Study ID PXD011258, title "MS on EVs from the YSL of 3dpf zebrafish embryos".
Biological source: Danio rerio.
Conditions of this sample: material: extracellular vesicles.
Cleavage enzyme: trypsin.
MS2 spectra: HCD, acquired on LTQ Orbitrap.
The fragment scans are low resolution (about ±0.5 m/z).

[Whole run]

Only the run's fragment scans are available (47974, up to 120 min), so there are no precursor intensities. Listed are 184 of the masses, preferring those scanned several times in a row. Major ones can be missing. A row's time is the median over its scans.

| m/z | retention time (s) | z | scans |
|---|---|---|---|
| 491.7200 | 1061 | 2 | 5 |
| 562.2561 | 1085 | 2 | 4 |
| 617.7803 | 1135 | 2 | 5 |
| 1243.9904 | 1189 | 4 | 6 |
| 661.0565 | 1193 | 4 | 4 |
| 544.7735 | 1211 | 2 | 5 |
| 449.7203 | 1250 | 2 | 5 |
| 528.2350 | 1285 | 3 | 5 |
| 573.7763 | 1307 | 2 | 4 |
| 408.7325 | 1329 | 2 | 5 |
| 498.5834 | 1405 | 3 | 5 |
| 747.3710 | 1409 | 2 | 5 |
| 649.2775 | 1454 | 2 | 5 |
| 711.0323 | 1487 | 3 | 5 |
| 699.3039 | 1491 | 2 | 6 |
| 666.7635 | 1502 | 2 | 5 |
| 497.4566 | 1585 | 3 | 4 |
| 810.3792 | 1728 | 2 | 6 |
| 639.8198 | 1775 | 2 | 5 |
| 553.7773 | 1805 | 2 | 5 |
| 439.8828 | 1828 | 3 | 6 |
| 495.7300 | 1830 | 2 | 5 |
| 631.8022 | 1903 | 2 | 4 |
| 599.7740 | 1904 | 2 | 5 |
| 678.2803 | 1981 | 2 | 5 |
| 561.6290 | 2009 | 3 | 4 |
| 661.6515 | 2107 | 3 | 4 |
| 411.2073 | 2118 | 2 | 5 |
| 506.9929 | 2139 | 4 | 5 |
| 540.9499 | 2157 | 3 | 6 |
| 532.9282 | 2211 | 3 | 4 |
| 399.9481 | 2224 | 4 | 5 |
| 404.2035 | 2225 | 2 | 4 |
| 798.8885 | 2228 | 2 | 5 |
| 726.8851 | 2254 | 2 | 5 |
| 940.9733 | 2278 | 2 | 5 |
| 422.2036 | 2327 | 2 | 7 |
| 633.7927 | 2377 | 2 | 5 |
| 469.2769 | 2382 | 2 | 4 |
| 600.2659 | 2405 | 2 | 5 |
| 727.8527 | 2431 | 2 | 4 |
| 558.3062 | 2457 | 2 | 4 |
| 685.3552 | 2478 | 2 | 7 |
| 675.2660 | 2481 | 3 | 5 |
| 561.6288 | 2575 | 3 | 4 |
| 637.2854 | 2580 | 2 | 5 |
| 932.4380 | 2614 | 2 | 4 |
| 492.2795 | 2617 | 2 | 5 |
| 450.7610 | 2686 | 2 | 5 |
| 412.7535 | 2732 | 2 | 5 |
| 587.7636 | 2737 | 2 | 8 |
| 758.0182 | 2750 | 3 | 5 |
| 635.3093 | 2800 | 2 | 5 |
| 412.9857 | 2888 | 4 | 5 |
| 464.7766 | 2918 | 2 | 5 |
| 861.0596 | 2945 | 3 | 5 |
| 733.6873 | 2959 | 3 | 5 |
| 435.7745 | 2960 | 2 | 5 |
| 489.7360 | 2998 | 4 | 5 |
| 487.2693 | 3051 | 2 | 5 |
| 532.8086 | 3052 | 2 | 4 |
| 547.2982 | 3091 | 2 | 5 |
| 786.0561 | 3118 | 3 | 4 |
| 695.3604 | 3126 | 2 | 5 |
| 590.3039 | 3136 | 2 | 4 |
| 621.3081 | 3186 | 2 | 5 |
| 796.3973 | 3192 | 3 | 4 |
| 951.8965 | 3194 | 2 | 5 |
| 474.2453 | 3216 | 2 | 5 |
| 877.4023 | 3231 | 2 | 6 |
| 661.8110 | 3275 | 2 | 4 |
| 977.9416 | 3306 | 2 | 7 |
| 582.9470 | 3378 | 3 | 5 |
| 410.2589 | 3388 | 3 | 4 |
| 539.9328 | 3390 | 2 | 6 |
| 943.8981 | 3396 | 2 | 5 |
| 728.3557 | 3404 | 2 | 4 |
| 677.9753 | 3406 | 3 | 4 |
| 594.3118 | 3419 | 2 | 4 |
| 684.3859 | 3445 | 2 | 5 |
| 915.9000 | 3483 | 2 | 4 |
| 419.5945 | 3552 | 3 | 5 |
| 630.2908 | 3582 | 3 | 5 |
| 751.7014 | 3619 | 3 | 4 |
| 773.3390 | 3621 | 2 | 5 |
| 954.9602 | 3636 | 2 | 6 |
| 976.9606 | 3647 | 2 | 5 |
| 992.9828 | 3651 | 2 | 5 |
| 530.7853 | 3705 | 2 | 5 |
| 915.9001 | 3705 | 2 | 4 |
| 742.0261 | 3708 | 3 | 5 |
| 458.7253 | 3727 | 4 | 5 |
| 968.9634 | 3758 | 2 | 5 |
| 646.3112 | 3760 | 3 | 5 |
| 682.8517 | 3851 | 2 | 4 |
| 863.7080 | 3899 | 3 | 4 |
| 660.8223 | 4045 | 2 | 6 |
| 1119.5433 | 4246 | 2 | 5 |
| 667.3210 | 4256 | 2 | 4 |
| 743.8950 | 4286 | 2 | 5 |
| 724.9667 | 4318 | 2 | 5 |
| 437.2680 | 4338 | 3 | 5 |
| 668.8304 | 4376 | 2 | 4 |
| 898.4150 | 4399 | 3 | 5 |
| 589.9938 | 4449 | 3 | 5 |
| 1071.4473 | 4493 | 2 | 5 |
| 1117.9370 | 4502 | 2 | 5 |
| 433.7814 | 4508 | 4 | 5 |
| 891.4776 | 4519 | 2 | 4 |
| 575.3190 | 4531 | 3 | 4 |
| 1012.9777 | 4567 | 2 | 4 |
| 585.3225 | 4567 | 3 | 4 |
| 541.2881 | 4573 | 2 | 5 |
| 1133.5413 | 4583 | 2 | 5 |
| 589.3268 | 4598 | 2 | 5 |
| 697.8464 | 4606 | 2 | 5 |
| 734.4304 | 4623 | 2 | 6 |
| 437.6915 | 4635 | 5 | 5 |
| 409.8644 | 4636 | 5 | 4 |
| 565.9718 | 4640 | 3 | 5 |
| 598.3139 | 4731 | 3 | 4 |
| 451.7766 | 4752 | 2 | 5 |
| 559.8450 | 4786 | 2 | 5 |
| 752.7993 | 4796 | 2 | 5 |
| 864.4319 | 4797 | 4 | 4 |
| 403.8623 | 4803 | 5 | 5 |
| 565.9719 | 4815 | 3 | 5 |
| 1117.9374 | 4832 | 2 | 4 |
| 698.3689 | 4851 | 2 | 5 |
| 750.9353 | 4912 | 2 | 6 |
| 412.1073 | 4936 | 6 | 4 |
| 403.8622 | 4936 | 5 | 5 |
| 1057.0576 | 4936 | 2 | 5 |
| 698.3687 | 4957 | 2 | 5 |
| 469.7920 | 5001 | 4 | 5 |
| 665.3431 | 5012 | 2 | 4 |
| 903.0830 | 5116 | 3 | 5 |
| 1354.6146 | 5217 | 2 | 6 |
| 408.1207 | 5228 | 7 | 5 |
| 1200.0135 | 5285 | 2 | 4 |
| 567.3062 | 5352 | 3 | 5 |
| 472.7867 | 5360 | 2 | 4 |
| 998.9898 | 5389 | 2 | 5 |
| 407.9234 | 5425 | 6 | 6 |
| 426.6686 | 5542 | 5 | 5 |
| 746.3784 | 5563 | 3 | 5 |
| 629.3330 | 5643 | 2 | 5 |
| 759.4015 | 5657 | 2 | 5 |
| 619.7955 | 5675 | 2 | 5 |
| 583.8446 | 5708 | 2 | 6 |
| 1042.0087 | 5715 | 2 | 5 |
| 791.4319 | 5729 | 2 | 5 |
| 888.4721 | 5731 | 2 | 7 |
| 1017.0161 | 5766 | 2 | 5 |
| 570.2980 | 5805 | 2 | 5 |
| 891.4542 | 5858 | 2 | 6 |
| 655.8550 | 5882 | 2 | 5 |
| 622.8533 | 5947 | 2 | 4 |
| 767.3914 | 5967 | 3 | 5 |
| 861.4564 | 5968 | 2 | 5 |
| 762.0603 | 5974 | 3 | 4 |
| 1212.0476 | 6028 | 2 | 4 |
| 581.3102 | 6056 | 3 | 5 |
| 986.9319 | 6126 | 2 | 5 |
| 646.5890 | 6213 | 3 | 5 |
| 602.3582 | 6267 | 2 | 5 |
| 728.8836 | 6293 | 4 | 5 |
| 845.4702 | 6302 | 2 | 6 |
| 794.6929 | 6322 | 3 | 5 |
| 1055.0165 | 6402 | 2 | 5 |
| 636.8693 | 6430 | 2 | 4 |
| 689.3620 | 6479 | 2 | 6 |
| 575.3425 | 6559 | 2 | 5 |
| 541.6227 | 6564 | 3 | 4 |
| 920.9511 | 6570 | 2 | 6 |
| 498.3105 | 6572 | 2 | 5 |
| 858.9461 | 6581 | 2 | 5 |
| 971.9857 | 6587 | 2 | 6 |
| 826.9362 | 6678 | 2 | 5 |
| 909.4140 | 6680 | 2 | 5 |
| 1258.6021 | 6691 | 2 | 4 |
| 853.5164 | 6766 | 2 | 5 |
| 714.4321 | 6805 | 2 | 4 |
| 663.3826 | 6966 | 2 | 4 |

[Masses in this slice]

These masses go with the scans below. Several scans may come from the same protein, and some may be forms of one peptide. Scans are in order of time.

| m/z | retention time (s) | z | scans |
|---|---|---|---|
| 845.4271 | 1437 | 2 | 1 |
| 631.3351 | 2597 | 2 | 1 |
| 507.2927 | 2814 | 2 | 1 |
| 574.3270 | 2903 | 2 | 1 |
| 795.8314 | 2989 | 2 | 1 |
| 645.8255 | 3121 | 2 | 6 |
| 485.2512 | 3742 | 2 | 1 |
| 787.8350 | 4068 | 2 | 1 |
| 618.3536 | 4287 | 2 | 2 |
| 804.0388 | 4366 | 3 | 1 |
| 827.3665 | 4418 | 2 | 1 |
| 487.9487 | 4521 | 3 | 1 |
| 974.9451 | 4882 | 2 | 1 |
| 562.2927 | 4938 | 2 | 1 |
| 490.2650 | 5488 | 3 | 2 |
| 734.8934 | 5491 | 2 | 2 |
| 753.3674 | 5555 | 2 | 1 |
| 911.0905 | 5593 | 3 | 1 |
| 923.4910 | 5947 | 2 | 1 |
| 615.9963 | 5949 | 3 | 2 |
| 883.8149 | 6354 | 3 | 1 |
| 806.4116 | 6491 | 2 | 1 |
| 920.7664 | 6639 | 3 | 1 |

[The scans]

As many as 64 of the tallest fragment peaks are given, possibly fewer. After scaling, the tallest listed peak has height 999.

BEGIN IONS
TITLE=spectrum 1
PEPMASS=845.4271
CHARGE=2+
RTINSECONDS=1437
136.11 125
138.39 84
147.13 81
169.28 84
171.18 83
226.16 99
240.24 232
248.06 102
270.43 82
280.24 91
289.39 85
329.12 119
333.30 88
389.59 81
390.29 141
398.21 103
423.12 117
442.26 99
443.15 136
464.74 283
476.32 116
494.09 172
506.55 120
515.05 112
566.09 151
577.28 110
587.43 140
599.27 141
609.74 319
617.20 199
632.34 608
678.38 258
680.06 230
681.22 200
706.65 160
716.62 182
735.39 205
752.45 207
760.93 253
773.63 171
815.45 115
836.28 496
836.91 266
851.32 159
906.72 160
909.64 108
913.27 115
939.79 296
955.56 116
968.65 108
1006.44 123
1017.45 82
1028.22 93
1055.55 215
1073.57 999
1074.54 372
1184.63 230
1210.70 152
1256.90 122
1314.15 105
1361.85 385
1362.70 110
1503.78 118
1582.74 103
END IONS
Labelled peaks: y1 at 147.13; y2 at 248.06; y6 at 632.34; y10 at 1073.57; y12 at 1361.85; y14 at 1503.78; y14++ at 752.45; b4 at 329.12; b6 at 617.20; y10-H2O at 1055.55; y11-NH3 at 1184.63; b2-H2O at 169.28; b3-H2O at 240.24; b6-H2O at 599.27; b9-NH3 at 913.27; p-H2O++ at 836.28; y10 M+1 at 1074.54; y12 M+1 at 1362.70
Peptide candidates:
1. VSAAC(+57.02)QPESKPSISTK - 0.99
Protein: Vitellogenin 3, phosvitinless isoform X1 (vtg3, A0AC58GPD5)

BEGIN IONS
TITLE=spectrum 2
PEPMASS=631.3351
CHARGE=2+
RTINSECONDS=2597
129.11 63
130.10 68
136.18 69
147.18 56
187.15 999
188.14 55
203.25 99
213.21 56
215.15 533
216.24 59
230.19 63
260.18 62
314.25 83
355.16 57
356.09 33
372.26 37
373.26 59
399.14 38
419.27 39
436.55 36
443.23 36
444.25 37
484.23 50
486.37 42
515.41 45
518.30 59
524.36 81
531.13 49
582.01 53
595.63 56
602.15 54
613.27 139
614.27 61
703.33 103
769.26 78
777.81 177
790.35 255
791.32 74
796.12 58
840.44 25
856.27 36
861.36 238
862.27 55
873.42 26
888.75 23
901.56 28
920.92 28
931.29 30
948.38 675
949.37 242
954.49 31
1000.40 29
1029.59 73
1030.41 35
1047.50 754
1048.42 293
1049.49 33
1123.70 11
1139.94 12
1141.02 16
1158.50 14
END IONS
Labelled peaks: y1 at 147.18; y2 at 260.18; y6 at 703.33; y7 at 790.35; y8 at 861.36; y9 at 948.38; y10 at 1047.50; y10++ at 524.36; b2 at 215.15; b3 at 314.25; y1-H2O at 129.11; y1-NH3 at 130.10; y10-H2O at 1029.59; b7-NH3 at 613.27; a2 at 187.15; a4 at 373.26; a5 at 444.25; y7 M+1 at 791.32; y8 M+1 at 862.27; y9 M+1 at 949.37; y10 M+1 at 1048.42
Peptide candidates:
1. TIVSASAQEDLK - 0.99
Protein: Protein kinase C and casein kinase substrate in neurons protein 1 (pacsin1b, Q4V920)

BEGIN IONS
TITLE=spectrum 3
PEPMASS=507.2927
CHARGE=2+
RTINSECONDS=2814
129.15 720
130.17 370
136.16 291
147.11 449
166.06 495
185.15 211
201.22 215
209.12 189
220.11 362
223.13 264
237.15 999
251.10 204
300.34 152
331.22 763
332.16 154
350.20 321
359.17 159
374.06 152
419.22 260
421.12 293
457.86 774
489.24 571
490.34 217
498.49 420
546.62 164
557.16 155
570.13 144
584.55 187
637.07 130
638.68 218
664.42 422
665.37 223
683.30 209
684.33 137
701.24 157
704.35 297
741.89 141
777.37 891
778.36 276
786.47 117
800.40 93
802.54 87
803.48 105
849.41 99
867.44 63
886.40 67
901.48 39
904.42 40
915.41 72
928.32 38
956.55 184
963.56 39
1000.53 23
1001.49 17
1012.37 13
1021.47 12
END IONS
Labelled peaks: y1 at 147.11; y3 at 331.22; y4++ at 223.13; y6 at 664.42; y7 at 777.37; y8++ at 457.86; b2 at 237.15; b3 at 350.20; b6 at 683.30; b8 at 867.44; y1-H2O at 129.15; b8-H2O at 849.41; a2 at 209.12; p-H2O++ at 498.49; Y immonium at 136.16; y7 M+1 at 778.36
Peptide candidates:
1. VHIGYLPSK - 0.99
Protein: GTP cyclohydrolase 1 (gch2, Q6IQV5)

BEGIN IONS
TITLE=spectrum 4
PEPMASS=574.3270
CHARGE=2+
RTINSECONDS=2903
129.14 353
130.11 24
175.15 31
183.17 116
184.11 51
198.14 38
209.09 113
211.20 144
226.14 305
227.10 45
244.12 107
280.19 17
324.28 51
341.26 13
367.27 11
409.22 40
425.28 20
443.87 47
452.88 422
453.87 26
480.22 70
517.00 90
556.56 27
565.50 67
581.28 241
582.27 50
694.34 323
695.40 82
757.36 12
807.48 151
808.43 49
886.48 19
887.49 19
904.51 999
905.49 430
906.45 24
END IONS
Labelled peaks: y1 at 175.15; y3 at 409.22; y4 at 480.22; y5 at 581.28; y6 at 694.34; y7 at 807.48; y8 at 904.51; y8++ at 452.88; y9++ at 517.00; b2 at 244.12; b3 at 341.26; y8-H2O at 886.48; y8-H2O++ at 443.87; b2-H2O at 226.14; b3-NH3 at 324.28; p-H2O++ at 565.50; y5 M+1 at 582.27; y6 M+1 at 695.40; y7 M+1 at 808.43; y8 M+1 at 905.49
Peptide candidates:
1. DKPLLTAYAR - 0.99
Protein: Vitellogenin 3, phosvitinless isoform X1 (vtg3, A0AC58GPD5)

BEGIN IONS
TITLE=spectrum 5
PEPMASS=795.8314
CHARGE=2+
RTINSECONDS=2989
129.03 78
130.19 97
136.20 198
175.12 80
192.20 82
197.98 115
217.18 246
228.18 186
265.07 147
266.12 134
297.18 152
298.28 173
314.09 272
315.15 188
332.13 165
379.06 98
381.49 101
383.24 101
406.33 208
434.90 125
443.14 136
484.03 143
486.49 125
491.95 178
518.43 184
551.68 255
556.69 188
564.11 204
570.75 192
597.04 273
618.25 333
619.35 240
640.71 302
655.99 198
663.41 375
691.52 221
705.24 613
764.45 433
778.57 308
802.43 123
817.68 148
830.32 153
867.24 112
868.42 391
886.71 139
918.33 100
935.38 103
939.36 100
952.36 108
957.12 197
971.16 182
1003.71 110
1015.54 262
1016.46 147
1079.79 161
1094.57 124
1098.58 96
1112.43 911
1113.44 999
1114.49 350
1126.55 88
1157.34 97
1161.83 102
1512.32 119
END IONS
Labelled peaks: y1 at 175.12; y3 at 406.33; y5 at 618.25; y6 at 705.24; y7 at 868.42; y7++ at 434.90; y8 at 1015.54; y9 at 1112.43; y9++ at 556.69; b3 at 332.13; y9-H2O at 1094.57; b3-H2O at 314.09; Y immonium at 136.20; y8 M+1 at 1016.46
Peptide candidates:
1. ETTM(+15.99)PFYSPDAC(+57.02)R - 0.99
Protein: Scavenger receptor class B member 1 (scarb1, A0A8M6Z8R4)

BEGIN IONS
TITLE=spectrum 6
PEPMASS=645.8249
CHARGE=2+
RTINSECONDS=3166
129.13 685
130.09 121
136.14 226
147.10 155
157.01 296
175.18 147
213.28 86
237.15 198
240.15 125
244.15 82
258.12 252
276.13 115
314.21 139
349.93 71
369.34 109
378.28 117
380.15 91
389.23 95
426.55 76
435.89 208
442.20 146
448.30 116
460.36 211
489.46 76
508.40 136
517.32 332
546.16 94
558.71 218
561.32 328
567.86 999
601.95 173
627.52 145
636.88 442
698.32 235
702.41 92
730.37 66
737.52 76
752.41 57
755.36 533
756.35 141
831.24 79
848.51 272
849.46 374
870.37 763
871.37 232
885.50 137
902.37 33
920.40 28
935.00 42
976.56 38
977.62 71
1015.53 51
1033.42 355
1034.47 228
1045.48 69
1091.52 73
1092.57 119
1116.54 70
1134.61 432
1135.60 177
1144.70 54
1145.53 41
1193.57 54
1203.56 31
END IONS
Labelled peaks: y1 at 147.10; y2 at 276.13; y3 at 389.23; y4 at 460.36; b2 at 244.15; b6 at 702.41; b7 at 831.24; b8 at 902.37; b9 at 1015.53; b9++ at 508.40; y1-H2O at 129.13; y2-H2O at 258.12; y4-H2O at 442.20; b8-NH3 at 885.50; a10 at 1116.54; p-H2O++ at 636.88
Peptide candidates:
1. KDEELSEALEK - 0.90
Protein: Tumor susceptibility 101a (tsg101a, Q6IQ70)

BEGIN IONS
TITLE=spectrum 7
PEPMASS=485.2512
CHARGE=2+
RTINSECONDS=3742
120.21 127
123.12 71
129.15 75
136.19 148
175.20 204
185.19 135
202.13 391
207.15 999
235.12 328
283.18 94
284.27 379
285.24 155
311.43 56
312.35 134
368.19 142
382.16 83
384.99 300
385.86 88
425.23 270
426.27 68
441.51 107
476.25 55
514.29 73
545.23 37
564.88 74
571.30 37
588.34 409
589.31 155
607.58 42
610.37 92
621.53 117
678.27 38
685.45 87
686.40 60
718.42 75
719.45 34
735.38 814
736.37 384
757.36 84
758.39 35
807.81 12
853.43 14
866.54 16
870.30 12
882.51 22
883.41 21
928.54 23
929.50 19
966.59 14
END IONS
Labelled peaks: y1 at 175.20; y2 at 312.35; y3 at 425.23; y4 at 588.34; y5 at 735.38; y5++ at 368.19; y6 at 882.51; b2 at 235.12; b3 at 382.16; b4 at 545.23; y4-NH3 at 571.30; y5-NH3 at 718.42; a2 at 207.15; p-H2O++ at 476.25; F immonium at 120.21; Y immonium at 136.19; y3 M+1 at 426.27; y4 M+1 at 589.31; y5-NH3 M+1 at 719.45; y5 M+1 at 736.37
Peptide candidates:
1. SFFYLHR - 0.99
Protein: Transmembrane protein 179-like (wu:fk60d11, Q08CJ8)

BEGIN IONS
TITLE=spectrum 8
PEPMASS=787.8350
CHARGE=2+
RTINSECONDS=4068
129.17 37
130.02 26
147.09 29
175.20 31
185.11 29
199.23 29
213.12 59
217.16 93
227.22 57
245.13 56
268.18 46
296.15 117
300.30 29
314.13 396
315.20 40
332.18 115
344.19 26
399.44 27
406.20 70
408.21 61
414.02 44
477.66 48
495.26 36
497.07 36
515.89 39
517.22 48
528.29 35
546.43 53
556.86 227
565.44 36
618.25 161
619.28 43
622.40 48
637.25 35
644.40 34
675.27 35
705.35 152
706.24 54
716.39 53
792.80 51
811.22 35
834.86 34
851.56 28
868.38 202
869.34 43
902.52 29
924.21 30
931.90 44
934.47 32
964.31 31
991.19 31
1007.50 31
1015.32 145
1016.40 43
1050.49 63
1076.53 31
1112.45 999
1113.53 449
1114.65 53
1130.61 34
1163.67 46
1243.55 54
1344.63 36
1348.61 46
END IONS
Against scan 5, this peptide measures about 15.99 Da lighter. Shared peaks include that scan's y1, y3, y5, y6, y7, y8, y9 and y9++.
Labelled peaks: y1 at 175.20; y3 at 406.20; y5 at 618.25; y6 at 705.35; y7 at 868.38; y8 at 1015.32; y9 at 1112.45; y9++ at 556.86; y10 at 1243.55; y10++ at 622.40; y11 at 1344.63; b3 at 332.18; b2-H2O at 213.12; b3-H2O at 314.13; y5 M+1 at 619.28; y6 M+1 at 706.24; y7 M+1 at 869.34; y8 M+1 at 1016.40; y9 M+1 at 1113.53
Peptide candidates:
1. ETTMPFYSPDAC(+57.02)R - 0.99
Protein: Scavenger receptor class B member 1 (scarb1, A0A8M6Z8R4)

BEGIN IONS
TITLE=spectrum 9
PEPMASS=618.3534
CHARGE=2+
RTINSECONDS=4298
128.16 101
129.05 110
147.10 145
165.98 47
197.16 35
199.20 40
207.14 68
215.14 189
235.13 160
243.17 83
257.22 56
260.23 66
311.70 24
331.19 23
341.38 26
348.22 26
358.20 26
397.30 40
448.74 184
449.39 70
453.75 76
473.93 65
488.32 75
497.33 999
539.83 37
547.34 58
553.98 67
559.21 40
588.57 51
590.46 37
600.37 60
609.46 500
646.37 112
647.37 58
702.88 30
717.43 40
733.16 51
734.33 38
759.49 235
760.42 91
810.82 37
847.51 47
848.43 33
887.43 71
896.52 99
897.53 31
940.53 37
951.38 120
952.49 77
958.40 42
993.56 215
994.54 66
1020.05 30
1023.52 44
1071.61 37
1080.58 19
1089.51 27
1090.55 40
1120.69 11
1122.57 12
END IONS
Labelled peaks: y1 at 147.10; y2 at 260.23; y3 at 331.19; y5 at 547.34; y6 at 646.37; y7 at 759.49; y8 at 896.52; y8++ at 448.74; y9 at 993.56; y9++ at 497.33; y10++ at 553.98; b2 at 243.17; b5 at 590.46; b10 at 1089.51; y1-H2O at 129.05; b8-H2O at 887.43; b9-H2O at 958.40; b10-H2O at 1071.61; a2 at 215.14; p-H2O++ at 609.46; y6 M+1 at 647.37; y7 M+1 at 760.42; y8 M+1 at 897.53; y9 M+1 at 994.54
Peptide candidates:
1. ELPHLVESALK - 0.99
Protein: Vitellogenin 3, phosvitinless isoform X1 (vtg3, A0AC58GPD5)

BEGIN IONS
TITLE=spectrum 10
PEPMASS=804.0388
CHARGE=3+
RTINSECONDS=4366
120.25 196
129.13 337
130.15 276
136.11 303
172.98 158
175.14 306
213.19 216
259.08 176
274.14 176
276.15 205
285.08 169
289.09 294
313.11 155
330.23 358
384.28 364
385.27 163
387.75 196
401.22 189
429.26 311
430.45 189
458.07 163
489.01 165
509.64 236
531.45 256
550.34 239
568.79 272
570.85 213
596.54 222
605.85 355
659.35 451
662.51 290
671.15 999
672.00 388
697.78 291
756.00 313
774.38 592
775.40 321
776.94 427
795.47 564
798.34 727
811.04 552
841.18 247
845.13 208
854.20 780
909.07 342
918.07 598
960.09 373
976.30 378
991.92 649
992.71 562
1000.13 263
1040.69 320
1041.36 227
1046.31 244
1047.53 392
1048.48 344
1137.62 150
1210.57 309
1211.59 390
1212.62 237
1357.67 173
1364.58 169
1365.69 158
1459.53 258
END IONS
Labelled peaks: y1 at 175.14; y2 at 289.09; y4 at 531.45; y5 at 659.35; y6 at 774.38; y6++ at 387.75; y8 at 976.30; y8++ at 489.01; y9 at 1047.53; y10 at 1210.57; y10++ at 605.85; y11 at 1357.67; y14++ at 854.20; y15++ at 918.07; y16++ at 991.92; y17++ at 1041.36; b2 at 129.13; b5 at 429.26; y14-H2O++ at 845.13; b4-NH3 at 313.11; b4 or y5++ at 330.23; y3-NH3 or a5 at 401.22; p-H2O+++ at 798.34; F immonium at 120.25; Y immonium at 136.11; y6 M+1 at 775.40
Peptide candidates:
1. AGSNVM(+15.99)QTFTFYASDDKLENR - 0.99
Protein: Betaine--homocysteine S-methyltransferase 1 (bhmt, Q32LQ4)

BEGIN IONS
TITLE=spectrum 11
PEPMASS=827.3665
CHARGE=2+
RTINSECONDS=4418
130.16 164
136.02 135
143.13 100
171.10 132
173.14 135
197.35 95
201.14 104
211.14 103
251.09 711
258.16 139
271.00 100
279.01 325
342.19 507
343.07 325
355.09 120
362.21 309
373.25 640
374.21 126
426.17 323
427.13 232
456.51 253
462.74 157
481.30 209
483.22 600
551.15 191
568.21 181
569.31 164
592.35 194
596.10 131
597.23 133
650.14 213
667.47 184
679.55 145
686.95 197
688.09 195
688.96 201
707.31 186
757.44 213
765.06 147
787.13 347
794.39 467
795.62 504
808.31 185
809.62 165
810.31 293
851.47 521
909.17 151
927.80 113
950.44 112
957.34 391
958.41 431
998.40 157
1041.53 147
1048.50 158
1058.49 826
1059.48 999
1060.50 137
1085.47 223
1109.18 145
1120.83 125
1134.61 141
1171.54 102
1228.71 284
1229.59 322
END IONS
Labelled peaks: y3 at 362.21; y5 at 592.35; y6 at 707.31; y7 at 794.39; y8 at 957.34; y9 at 1058.49; y10 at 1171.54; y11 at 1228.71; b2 at 279.01; b3 at 426.17; b4 at 483.22; y2-NH3 at 258.16; a2 at 251.09; a5 at 568.21; Y immonium at 136.02
Peptide candidates:
1. DYFGITYSDTESQK - 0.99
Protein: Band 4.1-like protein 3b (epb41l3b, Q6NSM6)

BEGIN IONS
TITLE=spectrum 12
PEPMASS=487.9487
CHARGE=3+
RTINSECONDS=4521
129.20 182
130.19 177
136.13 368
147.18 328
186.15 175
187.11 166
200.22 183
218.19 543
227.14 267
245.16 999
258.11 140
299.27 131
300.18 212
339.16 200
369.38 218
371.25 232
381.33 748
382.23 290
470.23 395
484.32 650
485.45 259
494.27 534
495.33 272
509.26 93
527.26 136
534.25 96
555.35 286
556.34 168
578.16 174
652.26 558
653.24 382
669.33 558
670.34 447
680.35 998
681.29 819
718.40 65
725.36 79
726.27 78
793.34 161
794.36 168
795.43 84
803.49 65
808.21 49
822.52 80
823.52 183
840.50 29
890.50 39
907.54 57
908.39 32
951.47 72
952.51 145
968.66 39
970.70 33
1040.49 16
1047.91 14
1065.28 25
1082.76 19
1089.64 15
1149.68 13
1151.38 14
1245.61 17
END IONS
Labelled peaks: y1 at 147.18; y2 at 218.19; y3 at 381.33; y4 at 494.27; y6 at 680.35; y7 at 793.34; y8 at 907.54; b2 at 258.11; b3 at 371.25; b3++ at 186.15; b4 at 484.32; b5 at 555.35; b6 at 669.33; b9 at 968.66; y1-H2O at 129.20; y2-H2O at 200.22; y8-NH3 at 890.50; b8-NH3 at 822.52; b9-NH3 at 951.47; a5 at 527.26; Y immonium at 136.13; b4 M+1 at 485.45; y8 M+1 at 908.39
Peptide candidates:
1. KELIANLGEIYAK - 0.99
Protein: EH domain-containing protein 1 (ehd1b, Q66HW2)

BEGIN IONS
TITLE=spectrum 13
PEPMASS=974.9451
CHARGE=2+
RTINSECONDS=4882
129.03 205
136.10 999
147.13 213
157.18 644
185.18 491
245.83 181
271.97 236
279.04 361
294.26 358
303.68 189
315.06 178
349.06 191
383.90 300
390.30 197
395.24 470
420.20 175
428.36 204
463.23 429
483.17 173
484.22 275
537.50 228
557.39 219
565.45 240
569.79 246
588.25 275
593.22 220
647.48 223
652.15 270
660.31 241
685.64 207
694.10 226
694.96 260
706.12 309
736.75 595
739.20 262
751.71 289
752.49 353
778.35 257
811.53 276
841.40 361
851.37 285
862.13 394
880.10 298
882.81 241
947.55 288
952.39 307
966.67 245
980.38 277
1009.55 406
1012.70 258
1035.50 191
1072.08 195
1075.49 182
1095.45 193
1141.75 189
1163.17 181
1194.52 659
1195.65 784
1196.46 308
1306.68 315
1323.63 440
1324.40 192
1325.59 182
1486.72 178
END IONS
Labelled peaks: y1 at 147.13; y2 at 294.26; y3 at 395.24; y6 at 752.49; y8 at 1009.55; y10 at 1194.52; y11 at 1323.63; y12 at 1486.72; y14++ at 882.81; b2 at 185.18; b4 at 463.23; y1-H2O at 129.03; a2 at 157.18; Y immonium at 136.10
Peptide candidates:
1. ALYDYEGQEQDELTFK - 0.99
Protein: Protein kinase C and casein kinase substrate in neurons protein 1 (pacsin1b, Q4V920)

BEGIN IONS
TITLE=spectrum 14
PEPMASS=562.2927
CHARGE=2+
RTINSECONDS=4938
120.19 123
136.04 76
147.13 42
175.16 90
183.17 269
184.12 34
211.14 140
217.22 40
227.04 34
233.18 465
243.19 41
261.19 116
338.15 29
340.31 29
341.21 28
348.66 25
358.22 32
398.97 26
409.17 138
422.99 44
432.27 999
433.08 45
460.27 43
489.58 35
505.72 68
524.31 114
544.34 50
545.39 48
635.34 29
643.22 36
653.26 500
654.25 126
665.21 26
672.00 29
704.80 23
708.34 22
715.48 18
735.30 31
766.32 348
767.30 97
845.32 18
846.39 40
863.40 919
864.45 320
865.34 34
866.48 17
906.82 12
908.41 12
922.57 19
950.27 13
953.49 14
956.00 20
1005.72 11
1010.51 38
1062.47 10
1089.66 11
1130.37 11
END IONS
Labelled peaks: y1 at 175.16; y2 at 338.15; y3 at 409.17; y4 at 524.31; y5 at 653.26; y6 at 766.32; y7 at 863.40; y7++ at 432.27; y8 at 1010.51; y8++ at 505.72; b2 at 261.19; b3 at 358.22; y5-H2O at 635.34; y7-NH3 at 846.39; b2-H2O at 243.19; b3-H2O at 340.31; a2 at 233.18; F immonium at 120.19; Y immonium at 136.04; y5 M+1 at 654.25; y6 M+1 at 767.30; y7 M+1 at 864.45
Peptide candidates:
1. LFPLEDAYR - 0.99
Protein: EH domain-containing protein 1 (ehd1b, Q66HW2)

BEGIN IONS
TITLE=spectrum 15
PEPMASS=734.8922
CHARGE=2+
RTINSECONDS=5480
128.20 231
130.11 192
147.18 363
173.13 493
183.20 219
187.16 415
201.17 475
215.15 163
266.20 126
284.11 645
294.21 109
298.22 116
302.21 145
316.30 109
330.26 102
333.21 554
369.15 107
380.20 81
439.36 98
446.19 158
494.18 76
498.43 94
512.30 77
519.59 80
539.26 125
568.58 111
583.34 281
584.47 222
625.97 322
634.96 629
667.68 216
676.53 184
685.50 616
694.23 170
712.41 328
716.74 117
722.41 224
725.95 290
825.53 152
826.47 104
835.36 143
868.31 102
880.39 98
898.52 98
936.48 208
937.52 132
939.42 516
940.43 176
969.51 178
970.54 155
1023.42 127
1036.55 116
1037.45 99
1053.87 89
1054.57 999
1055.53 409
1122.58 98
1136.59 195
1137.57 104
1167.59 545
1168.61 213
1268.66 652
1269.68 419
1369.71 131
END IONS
Labelled peaks: y1 at 147.18; y2 at 333.21; y3 at 446.19; y4 at 583.34; y5 at 712.41; y6 at 825.53; y7 at 939.42; y8 at 1054.57; y9 at 1167.59; y10 at 1268.66; y10++ at 634.96; y11 at 1369.71; y11++ at 685.50; b2 at 201.17; b3 at 302.21; b9 at 1023.42; b10 at 1136.59; y1-NH3 at 130.11; y8-H2O at 1036.55; y11-H2O++ at 676.53; b2-H2O at 183.20; b3-H2O at 284.11; b5-H2O at 512.30; a2 at 173.13; p-H2O++ at 725.95; y6 M+1 at 826.47; y7 M+1 at 940.43; y8 M+1 at 1055.53; b10 M+1 at 1137.57; y9 M+1 at 1168.61; y10 M+1 at 1269.68
Peptide candidates:
1. VTTLDNLEHLWK - 0.99
Protein: Vitellogenin 3, phosvitinless isoform X1 (vtg3, A0AC58GPD5)

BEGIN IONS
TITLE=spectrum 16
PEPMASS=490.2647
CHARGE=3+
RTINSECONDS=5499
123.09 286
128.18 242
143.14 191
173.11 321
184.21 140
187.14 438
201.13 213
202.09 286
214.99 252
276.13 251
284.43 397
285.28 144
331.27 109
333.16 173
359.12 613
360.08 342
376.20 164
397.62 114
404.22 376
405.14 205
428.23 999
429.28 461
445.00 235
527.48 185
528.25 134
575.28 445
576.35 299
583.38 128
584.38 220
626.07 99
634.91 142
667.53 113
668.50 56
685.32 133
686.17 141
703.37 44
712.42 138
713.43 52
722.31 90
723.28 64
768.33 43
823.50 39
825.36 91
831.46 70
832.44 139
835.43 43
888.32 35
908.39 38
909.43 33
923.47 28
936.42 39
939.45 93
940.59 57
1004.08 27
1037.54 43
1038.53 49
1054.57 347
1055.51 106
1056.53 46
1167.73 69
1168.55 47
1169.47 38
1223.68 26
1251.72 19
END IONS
Same neutral mass as scan 15, in a different charge state and at about the same time. The peaks in common include scan 15's y4, y5, y6, y7, y8, y9, y10++ and y11++.
Labelled peaks: y2 at 333.16; y4 at 583.38; y5 at 712.42; y6 at 825.36; y6+++ at 276.13; y7 at 939.45; y8 at 1054.57; y9 at 1167.73; y9++ at 584.38; y10++ at 634.91; y11++ at 685.32; b2 at 201.13; y3-H2O at 428.23; y6-H2O++ at 404.22; y8-NH3 at 1037.54; y9-H2O++ at 575.28; y10-NH3 at 1251.72; a2 at 173.11; y5 M+1 at 713.43; y7 M+1 at 940.59; y8 M+1 at 1055.51; y9 M+1 at 1168.55
Peptide candidates:
1. VTTLDNLEHLWK - 0.99
Protein: Vitellogenin 3, phosvitinless isoform X1 (vtg3, A0AC58GPD5)

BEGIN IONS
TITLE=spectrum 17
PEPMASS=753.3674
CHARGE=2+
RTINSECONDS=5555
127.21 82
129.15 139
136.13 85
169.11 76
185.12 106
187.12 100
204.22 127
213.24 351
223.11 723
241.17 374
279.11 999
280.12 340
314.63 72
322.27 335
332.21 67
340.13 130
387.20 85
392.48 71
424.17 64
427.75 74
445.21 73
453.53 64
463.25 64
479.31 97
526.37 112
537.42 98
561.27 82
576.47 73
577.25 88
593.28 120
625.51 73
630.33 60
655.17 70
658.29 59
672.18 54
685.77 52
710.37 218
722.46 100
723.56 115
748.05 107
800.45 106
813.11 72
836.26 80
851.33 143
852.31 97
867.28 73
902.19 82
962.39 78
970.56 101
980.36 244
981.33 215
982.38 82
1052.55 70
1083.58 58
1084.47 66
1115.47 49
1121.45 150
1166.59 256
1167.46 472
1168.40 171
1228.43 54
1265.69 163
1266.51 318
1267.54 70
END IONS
Labelled peaks: y2 at 204.22; y3 at 332.21; y4 at 479.31; y5 at 593.28; y6 at 722.46; y7 at 851.33; y8 at 980.36; y9 at 1166.59; y10 at 1265.69; b2 at 241.17; b3 at 340.13; b4 at 526.37; b5 at 655.17; y1-H2O at 129.15; y2-NH3 at 187.12; y8-H2O at 962.39; b2-H2O at 223.11; b3-H2O at 322.27; a2 at 213.24; y7 M+1 at 852.31
Peptide candidates:
1. (+26.02)-ITVWEEENFQGK - 0.85
Protein: Beta-crystallin A2 (cryba2a, Q6IQU2)

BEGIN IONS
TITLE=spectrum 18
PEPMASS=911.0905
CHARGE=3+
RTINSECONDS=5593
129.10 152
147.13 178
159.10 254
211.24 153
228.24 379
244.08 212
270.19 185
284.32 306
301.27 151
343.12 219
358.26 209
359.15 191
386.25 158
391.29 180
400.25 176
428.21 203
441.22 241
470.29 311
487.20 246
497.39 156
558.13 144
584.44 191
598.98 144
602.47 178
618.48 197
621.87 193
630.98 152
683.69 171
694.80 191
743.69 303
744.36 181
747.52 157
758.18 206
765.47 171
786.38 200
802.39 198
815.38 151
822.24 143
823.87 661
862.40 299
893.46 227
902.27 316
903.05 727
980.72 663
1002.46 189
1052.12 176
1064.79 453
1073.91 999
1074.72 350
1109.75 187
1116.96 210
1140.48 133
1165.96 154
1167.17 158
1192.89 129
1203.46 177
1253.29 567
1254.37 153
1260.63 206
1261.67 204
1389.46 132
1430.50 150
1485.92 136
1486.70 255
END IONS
Labelled peaks: y1 at 147.13; y3 at 391.29; y6 at 747.52; y7 at 862.40; y10 at 1203.46; y11 at 1260.63; y11++ at 630.98; y12++ at 694.80; y13 at 1485.92; y13++ at 743.69; y14++ at 823.87; y16++ at 902.27; y18++ at 980.72; y19++ at 1073.91; b2 at 228.24; b3 at 343.12; b4 at 400.25; y1-H2O at 129.10; y16-H2O++ at 893.46; a6 at 744.36; W immonium at 159.10; y11 M+1 at 1261.67
Peptide candidates:
1. VQDGWWGVGTC(+57.02)PQGPEDDSIRPFK - 0.99
Protein: Epoxide hydrolase (ephx1, Q7ZVB4)

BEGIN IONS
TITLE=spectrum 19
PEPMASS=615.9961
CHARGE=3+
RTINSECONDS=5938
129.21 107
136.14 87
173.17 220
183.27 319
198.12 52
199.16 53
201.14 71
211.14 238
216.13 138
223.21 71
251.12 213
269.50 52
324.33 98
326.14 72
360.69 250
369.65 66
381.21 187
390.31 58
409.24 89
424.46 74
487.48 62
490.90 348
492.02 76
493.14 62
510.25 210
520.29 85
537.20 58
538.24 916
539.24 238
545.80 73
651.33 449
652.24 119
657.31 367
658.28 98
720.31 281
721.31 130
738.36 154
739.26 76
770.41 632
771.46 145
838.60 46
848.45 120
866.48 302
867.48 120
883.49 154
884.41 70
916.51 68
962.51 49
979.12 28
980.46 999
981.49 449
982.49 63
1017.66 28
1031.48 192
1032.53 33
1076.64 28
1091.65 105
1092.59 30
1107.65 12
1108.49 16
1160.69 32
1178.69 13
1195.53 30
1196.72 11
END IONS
Labelled peaks: y3 at 381.21; y4 at 510.25; y5 at 657.31; y6 at 770.41; y7 at 883.49; y8 at 980.46; y8++ at 490.90; y9 at 1108.49; y10 at 1195.53; b2 at 251.12; b4 at 409.24; b5 at 538.24; b6 at 651.33; b6++ at 326.14; b7 at 738.36; b7++ at 369.65; b8 at 866.48; b10 at 1076.64; y2-H2O at 216.13; y8-H2O at 962.51; y9-H2O++ at 545.80; b5-H2O at 520.29; b7-H2O at 720.31; b8-H2O at 848.45; a2 at 223.21; b5 M+1 at 539.24; b6 M+1 at 652.24; y5 M+1 at 658.28; b7-H2O M+1 at 721.31; b7 M+1 at 739.26; y6 M+1 at 771.46; b8 M+1 at 867.48; y7 M+1 at 884.41; y8 M+1 at 981.49; y10 M+1 at 1196.72
Peptide candidates:
1. HLSAEISQPIIFEFSK - 0.99
Protein: Vitellogenin 3, phosvitinless isoform X1 (vtg3, A0AC58GPD5)

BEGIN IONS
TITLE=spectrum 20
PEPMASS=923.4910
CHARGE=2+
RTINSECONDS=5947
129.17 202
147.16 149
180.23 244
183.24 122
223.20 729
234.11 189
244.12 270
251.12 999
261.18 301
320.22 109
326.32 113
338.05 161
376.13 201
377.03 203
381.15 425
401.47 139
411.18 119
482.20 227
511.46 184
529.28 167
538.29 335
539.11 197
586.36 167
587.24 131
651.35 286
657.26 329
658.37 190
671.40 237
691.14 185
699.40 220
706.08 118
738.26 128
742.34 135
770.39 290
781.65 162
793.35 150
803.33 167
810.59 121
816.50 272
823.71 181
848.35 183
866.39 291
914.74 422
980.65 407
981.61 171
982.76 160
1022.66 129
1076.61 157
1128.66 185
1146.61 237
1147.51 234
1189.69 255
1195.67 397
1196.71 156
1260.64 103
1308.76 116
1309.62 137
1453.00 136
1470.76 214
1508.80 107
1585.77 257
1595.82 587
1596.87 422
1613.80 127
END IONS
Same neutral mass as scan 19, at another charge and at about the same time. Shared peaks include scan 19's b7, b8, b10, y3, y5, y6, y8 and y10.
Labelled peaks: y1 at 147.16; y2 at 234.11; y3 at 381.15; y5 at 657.26; y6 at 770.39; y8 at 980.65; y10 at 1195.67; y11 at 1308.76; y13 at 1508.80; y14 at 1595.82; b2 at 251.12; b3 at 338.05; b5 at 538.29; b6 at 651.35; b7 at 738.26; b8 at 866.39; b10 at 1076.61; b11 at 1189.69; y1-H2O at 129.17; b3-H2O at 320.22; b8-H2O at 848.35; a2 at 223.20; p-H2O++ at 914.74; y8 M+1 at 981.61; y10 M+1 at 1196.71; y14 M+1 at 1596.87
Peptide candidates:
1. HLSAEISQPIIFEFSK - 0.99
Protein: Vitellogenin 3, phosvitinless isoform X1 (vtg3, A0AC58GPD5)

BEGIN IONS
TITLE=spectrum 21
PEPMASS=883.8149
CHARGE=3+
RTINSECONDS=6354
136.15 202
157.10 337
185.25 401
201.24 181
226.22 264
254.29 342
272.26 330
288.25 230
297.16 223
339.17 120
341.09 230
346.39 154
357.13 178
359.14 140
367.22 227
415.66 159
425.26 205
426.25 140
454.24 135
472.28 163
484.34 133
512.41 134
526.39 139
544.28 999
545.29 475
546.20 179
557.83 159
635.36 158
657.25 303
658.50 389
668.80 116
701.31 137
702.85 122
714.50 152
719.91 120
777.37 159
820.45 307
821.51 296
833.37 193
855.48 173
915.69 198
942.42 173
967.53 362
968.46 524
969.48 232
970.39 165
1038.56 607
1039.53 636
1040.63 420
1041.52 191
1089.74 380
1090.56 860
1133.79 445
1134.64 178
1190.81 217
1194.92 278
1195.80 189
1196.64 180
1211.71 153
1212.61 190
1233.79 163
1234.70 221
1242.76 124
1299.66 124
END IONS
Labelled peaks: y3 at 346.39; y5 at 544.28; y6 at 657.25; y7 at 820.45; y8 at 967.53; y8++ at 484.34; y9 at 1038.56; y20++ at 1089.74; b2 at 185.25; b3 at 272.26; b5 at 472.28; b18++ at 915.69; y5-H2O at 526.39; b4-H2O at 367.22; b5-H2O at 454.24; a2 at 157.10; Y immonium at 136.15; y5 M+1 at 545.29
Peptide candidates:
1. ALSLSPQAKPLGYEGVAFYLPTAQK - 0.90
Protein: Vitellogenin 3, phosvitinless isoform X1 (vtg3, A0AC58GPD5)

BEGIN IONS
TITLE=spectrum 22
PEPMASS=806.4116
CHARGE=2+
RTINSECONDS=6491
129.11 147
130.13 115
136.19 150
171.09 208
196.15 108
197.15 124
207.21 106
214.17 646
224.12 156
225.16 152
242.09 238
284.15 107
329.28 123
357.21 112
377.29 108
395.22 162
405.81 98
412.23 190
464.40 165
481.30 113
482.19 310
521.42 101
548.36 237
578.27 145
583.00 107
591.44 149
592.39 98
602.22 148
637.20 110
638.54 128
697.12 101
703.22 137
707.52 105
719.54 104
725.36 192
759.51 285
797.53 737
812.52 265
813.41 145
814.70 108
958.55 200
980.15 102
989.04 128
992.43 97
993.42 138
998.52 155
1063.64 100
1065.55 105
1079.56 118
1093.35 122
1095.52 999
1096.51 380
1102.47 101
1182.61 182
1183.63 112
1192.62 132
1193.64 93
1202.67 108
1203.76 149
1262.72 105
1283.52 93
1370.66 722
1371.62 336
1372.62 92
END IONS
Labelled peaks: y5 at 578.27; y6 at 725.36; y7 at 812.52; y8 at 998.52; y9 at 1095.52; y9++ at 548.36; y10 at 1182.61; y11 at 1283.52; y12 at 1370.66; b2 at 242.09; b3 at 329.28; y1-H2O at 129.11; b2-H2O at 224.12; b4-H2O at 412.23; a2 at 214.17; p-H2O++ at 797.53; y7 M+1 at 813.41; y9 M+1 at 1096.51; y10 M+1 at 1183.63; y12 M+1 at 1371.62
Peptide candidates:
1. QISTSPWSFAFNVK - 0.98
Protein: Band 4.1-like protein 3b (epb41l3b, Q6NSM6)

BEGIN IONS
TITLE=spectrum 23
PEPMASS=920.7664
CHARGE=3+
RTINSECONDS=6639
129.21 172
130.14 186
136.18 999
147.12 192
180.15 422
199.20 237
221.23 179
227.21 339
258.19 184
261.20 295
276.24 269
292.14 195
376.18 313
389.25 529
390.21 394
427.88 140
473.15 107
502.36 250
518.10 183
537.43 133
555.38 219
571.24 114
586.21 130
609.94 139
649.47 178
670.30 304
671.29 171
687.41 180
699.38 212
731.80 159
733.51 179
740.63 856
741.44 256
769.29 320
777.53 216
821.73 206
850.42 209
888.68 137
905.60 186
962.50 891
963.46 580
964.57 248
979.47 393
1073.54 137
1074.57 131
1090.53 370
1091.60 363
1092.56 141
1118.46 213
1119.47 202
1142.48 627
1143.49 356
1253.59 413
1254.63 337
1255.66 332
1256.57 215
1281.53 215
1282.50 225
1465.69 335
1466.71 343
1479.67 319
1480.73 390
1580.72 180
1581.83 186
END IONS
Labelled peaks: y1 at 147.12; y2 at 276.24; y3 at 389.25; y4 at 502.36; y5 at 649.47; y6 at 777.53; y7 at 905.60; y8 at 962.50; y9 at 1090.53; y10 at 1253.59; y12 at 1479.67; y12++ at 740.63; y13++ at 821.73; b6 at 670.30; b7 at 769.29; b10 at 1118.46; b11 at 1281.53; y2-H2O at 258.19; y9-NH3 at 1073.54; y12-NH3++ or y12-H2O++ at 731.80; Y immonium at 136.18; b6 M+1 at 671.29; y8 M+1 at 963.46; y10 M+1 at 1254.63
Peptide candidates:
1. VDN(+0.98)GPWVGYEYPEYQGQQFILEK - 0.90
Protein: Beta-crystallin A2 (cryba2a, Q6IQU2)

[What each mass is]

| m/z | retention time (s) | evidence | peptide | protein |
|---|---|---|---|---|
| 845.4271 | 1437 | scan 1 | VSAAC(+57.02)QPESKPSISTK | vtg3 |
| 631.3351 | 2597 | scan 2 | TIVSASAQEDLK | pacsin1b |
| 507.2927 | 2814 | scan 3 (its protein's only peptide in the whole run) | VHIGYLPSK | gch2 (rests on one peptide) |
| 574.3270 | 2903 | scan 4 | DKPLLTAYAR | vtg3 |
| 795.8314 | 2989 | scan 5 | ETTM(+15.99)PFYSPDAC(+57.02)R | scarb1 |
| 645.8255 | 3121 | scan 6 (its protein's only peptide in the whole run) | KDEELSEALEK | tsg101a (rests on one peptide) |
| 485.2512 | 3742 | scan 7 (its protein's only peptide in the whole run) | SFFYLHR | wu:fk60d11 (rests on one peptide) |
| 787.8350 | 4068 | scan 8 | ETTMPFYSPDAC(+57.02)R | scarb1 |
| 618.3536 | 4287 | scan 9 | ELPHLVESALK | vtg3 |
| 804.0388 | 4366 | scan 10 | AGSNVM(+15.99)QTFTFYASDDKLENR | bhmt |
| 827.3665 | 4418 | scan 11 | DYFGITYSDTESQK | epb41l3b |
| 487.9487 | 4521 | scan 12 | KELIANLGEIYAK | ehd1b |
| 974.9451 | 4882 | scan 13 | ALYDYEGQEQDELTFK | pacsin1b |
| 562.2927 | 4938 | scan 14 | LFPLEDAYR | ehd1b |
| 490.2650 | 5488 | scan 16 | VTTLDNLEHLWK | vtg3 |
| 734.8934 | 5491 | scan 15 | VTTLDNLEHLWK | vtg3 |
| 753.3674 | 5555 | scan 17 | (+26.02)-ITVWEEENFQGK | cryba2a |
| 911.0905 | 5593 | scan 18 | VQDGWWGVGTC(+57.02)PQGPEDDSIRPFK | ephx1 |
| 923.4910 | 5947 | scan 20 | HLSAEISQPIIFEFSK | vtg3 |
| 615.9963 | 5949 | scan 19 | HLSAEISQPIIFEFSK | vtg3 |
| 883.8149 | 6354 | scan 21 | ALSLSPQAKPLGYEGVAFYLPTAQK | vtg3 |
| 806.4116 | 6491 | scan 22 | QISTSPWSFAFNVK | epb41l3b |
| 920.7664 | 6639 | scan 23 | VDN(+0.98)GPWVGYEYPEYQGQQFILEK | cryba2a |

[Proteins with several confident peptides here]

- Scans 1, 4, 9, 15, 16, 19, 20 and 21: 6 peptides of Vitellogenin 3, phosvitinless isoform X1 (vtg3, A0AC58GPD5). These scans cover residues 55-65, 110-125, 354-365, 734-743, 1088-1112 and 1162-1177 of its 1265 residues.
- Scans 2 and 13: 2 peptides of Protein kinase C and casein kinase substrate in neurons protein 1 (pacsin1b, Q4V920). These scans cover residues 273-284 and 393-408 of its 445 residues.
- Scans 11 and 22: 2 peptides of Band 4.1-like protein 3b (epb41l3b, Q6NSM6). These scans cover residues 105-118 and 130-143 of its 838 residues.
- Scans 12 and 14: 2 peptides of EH domain-containing protein 1 (ehd1b, Q66HW2). These scans cover residues 32-40 and 328-340 of its 532 residues.
- Scans 17 and 23: 2 peptides of Beta-crystallin A2 (cryba2a, Q6IQU2). These scans cover residues 15-26 and 50-72 of its 197 residues.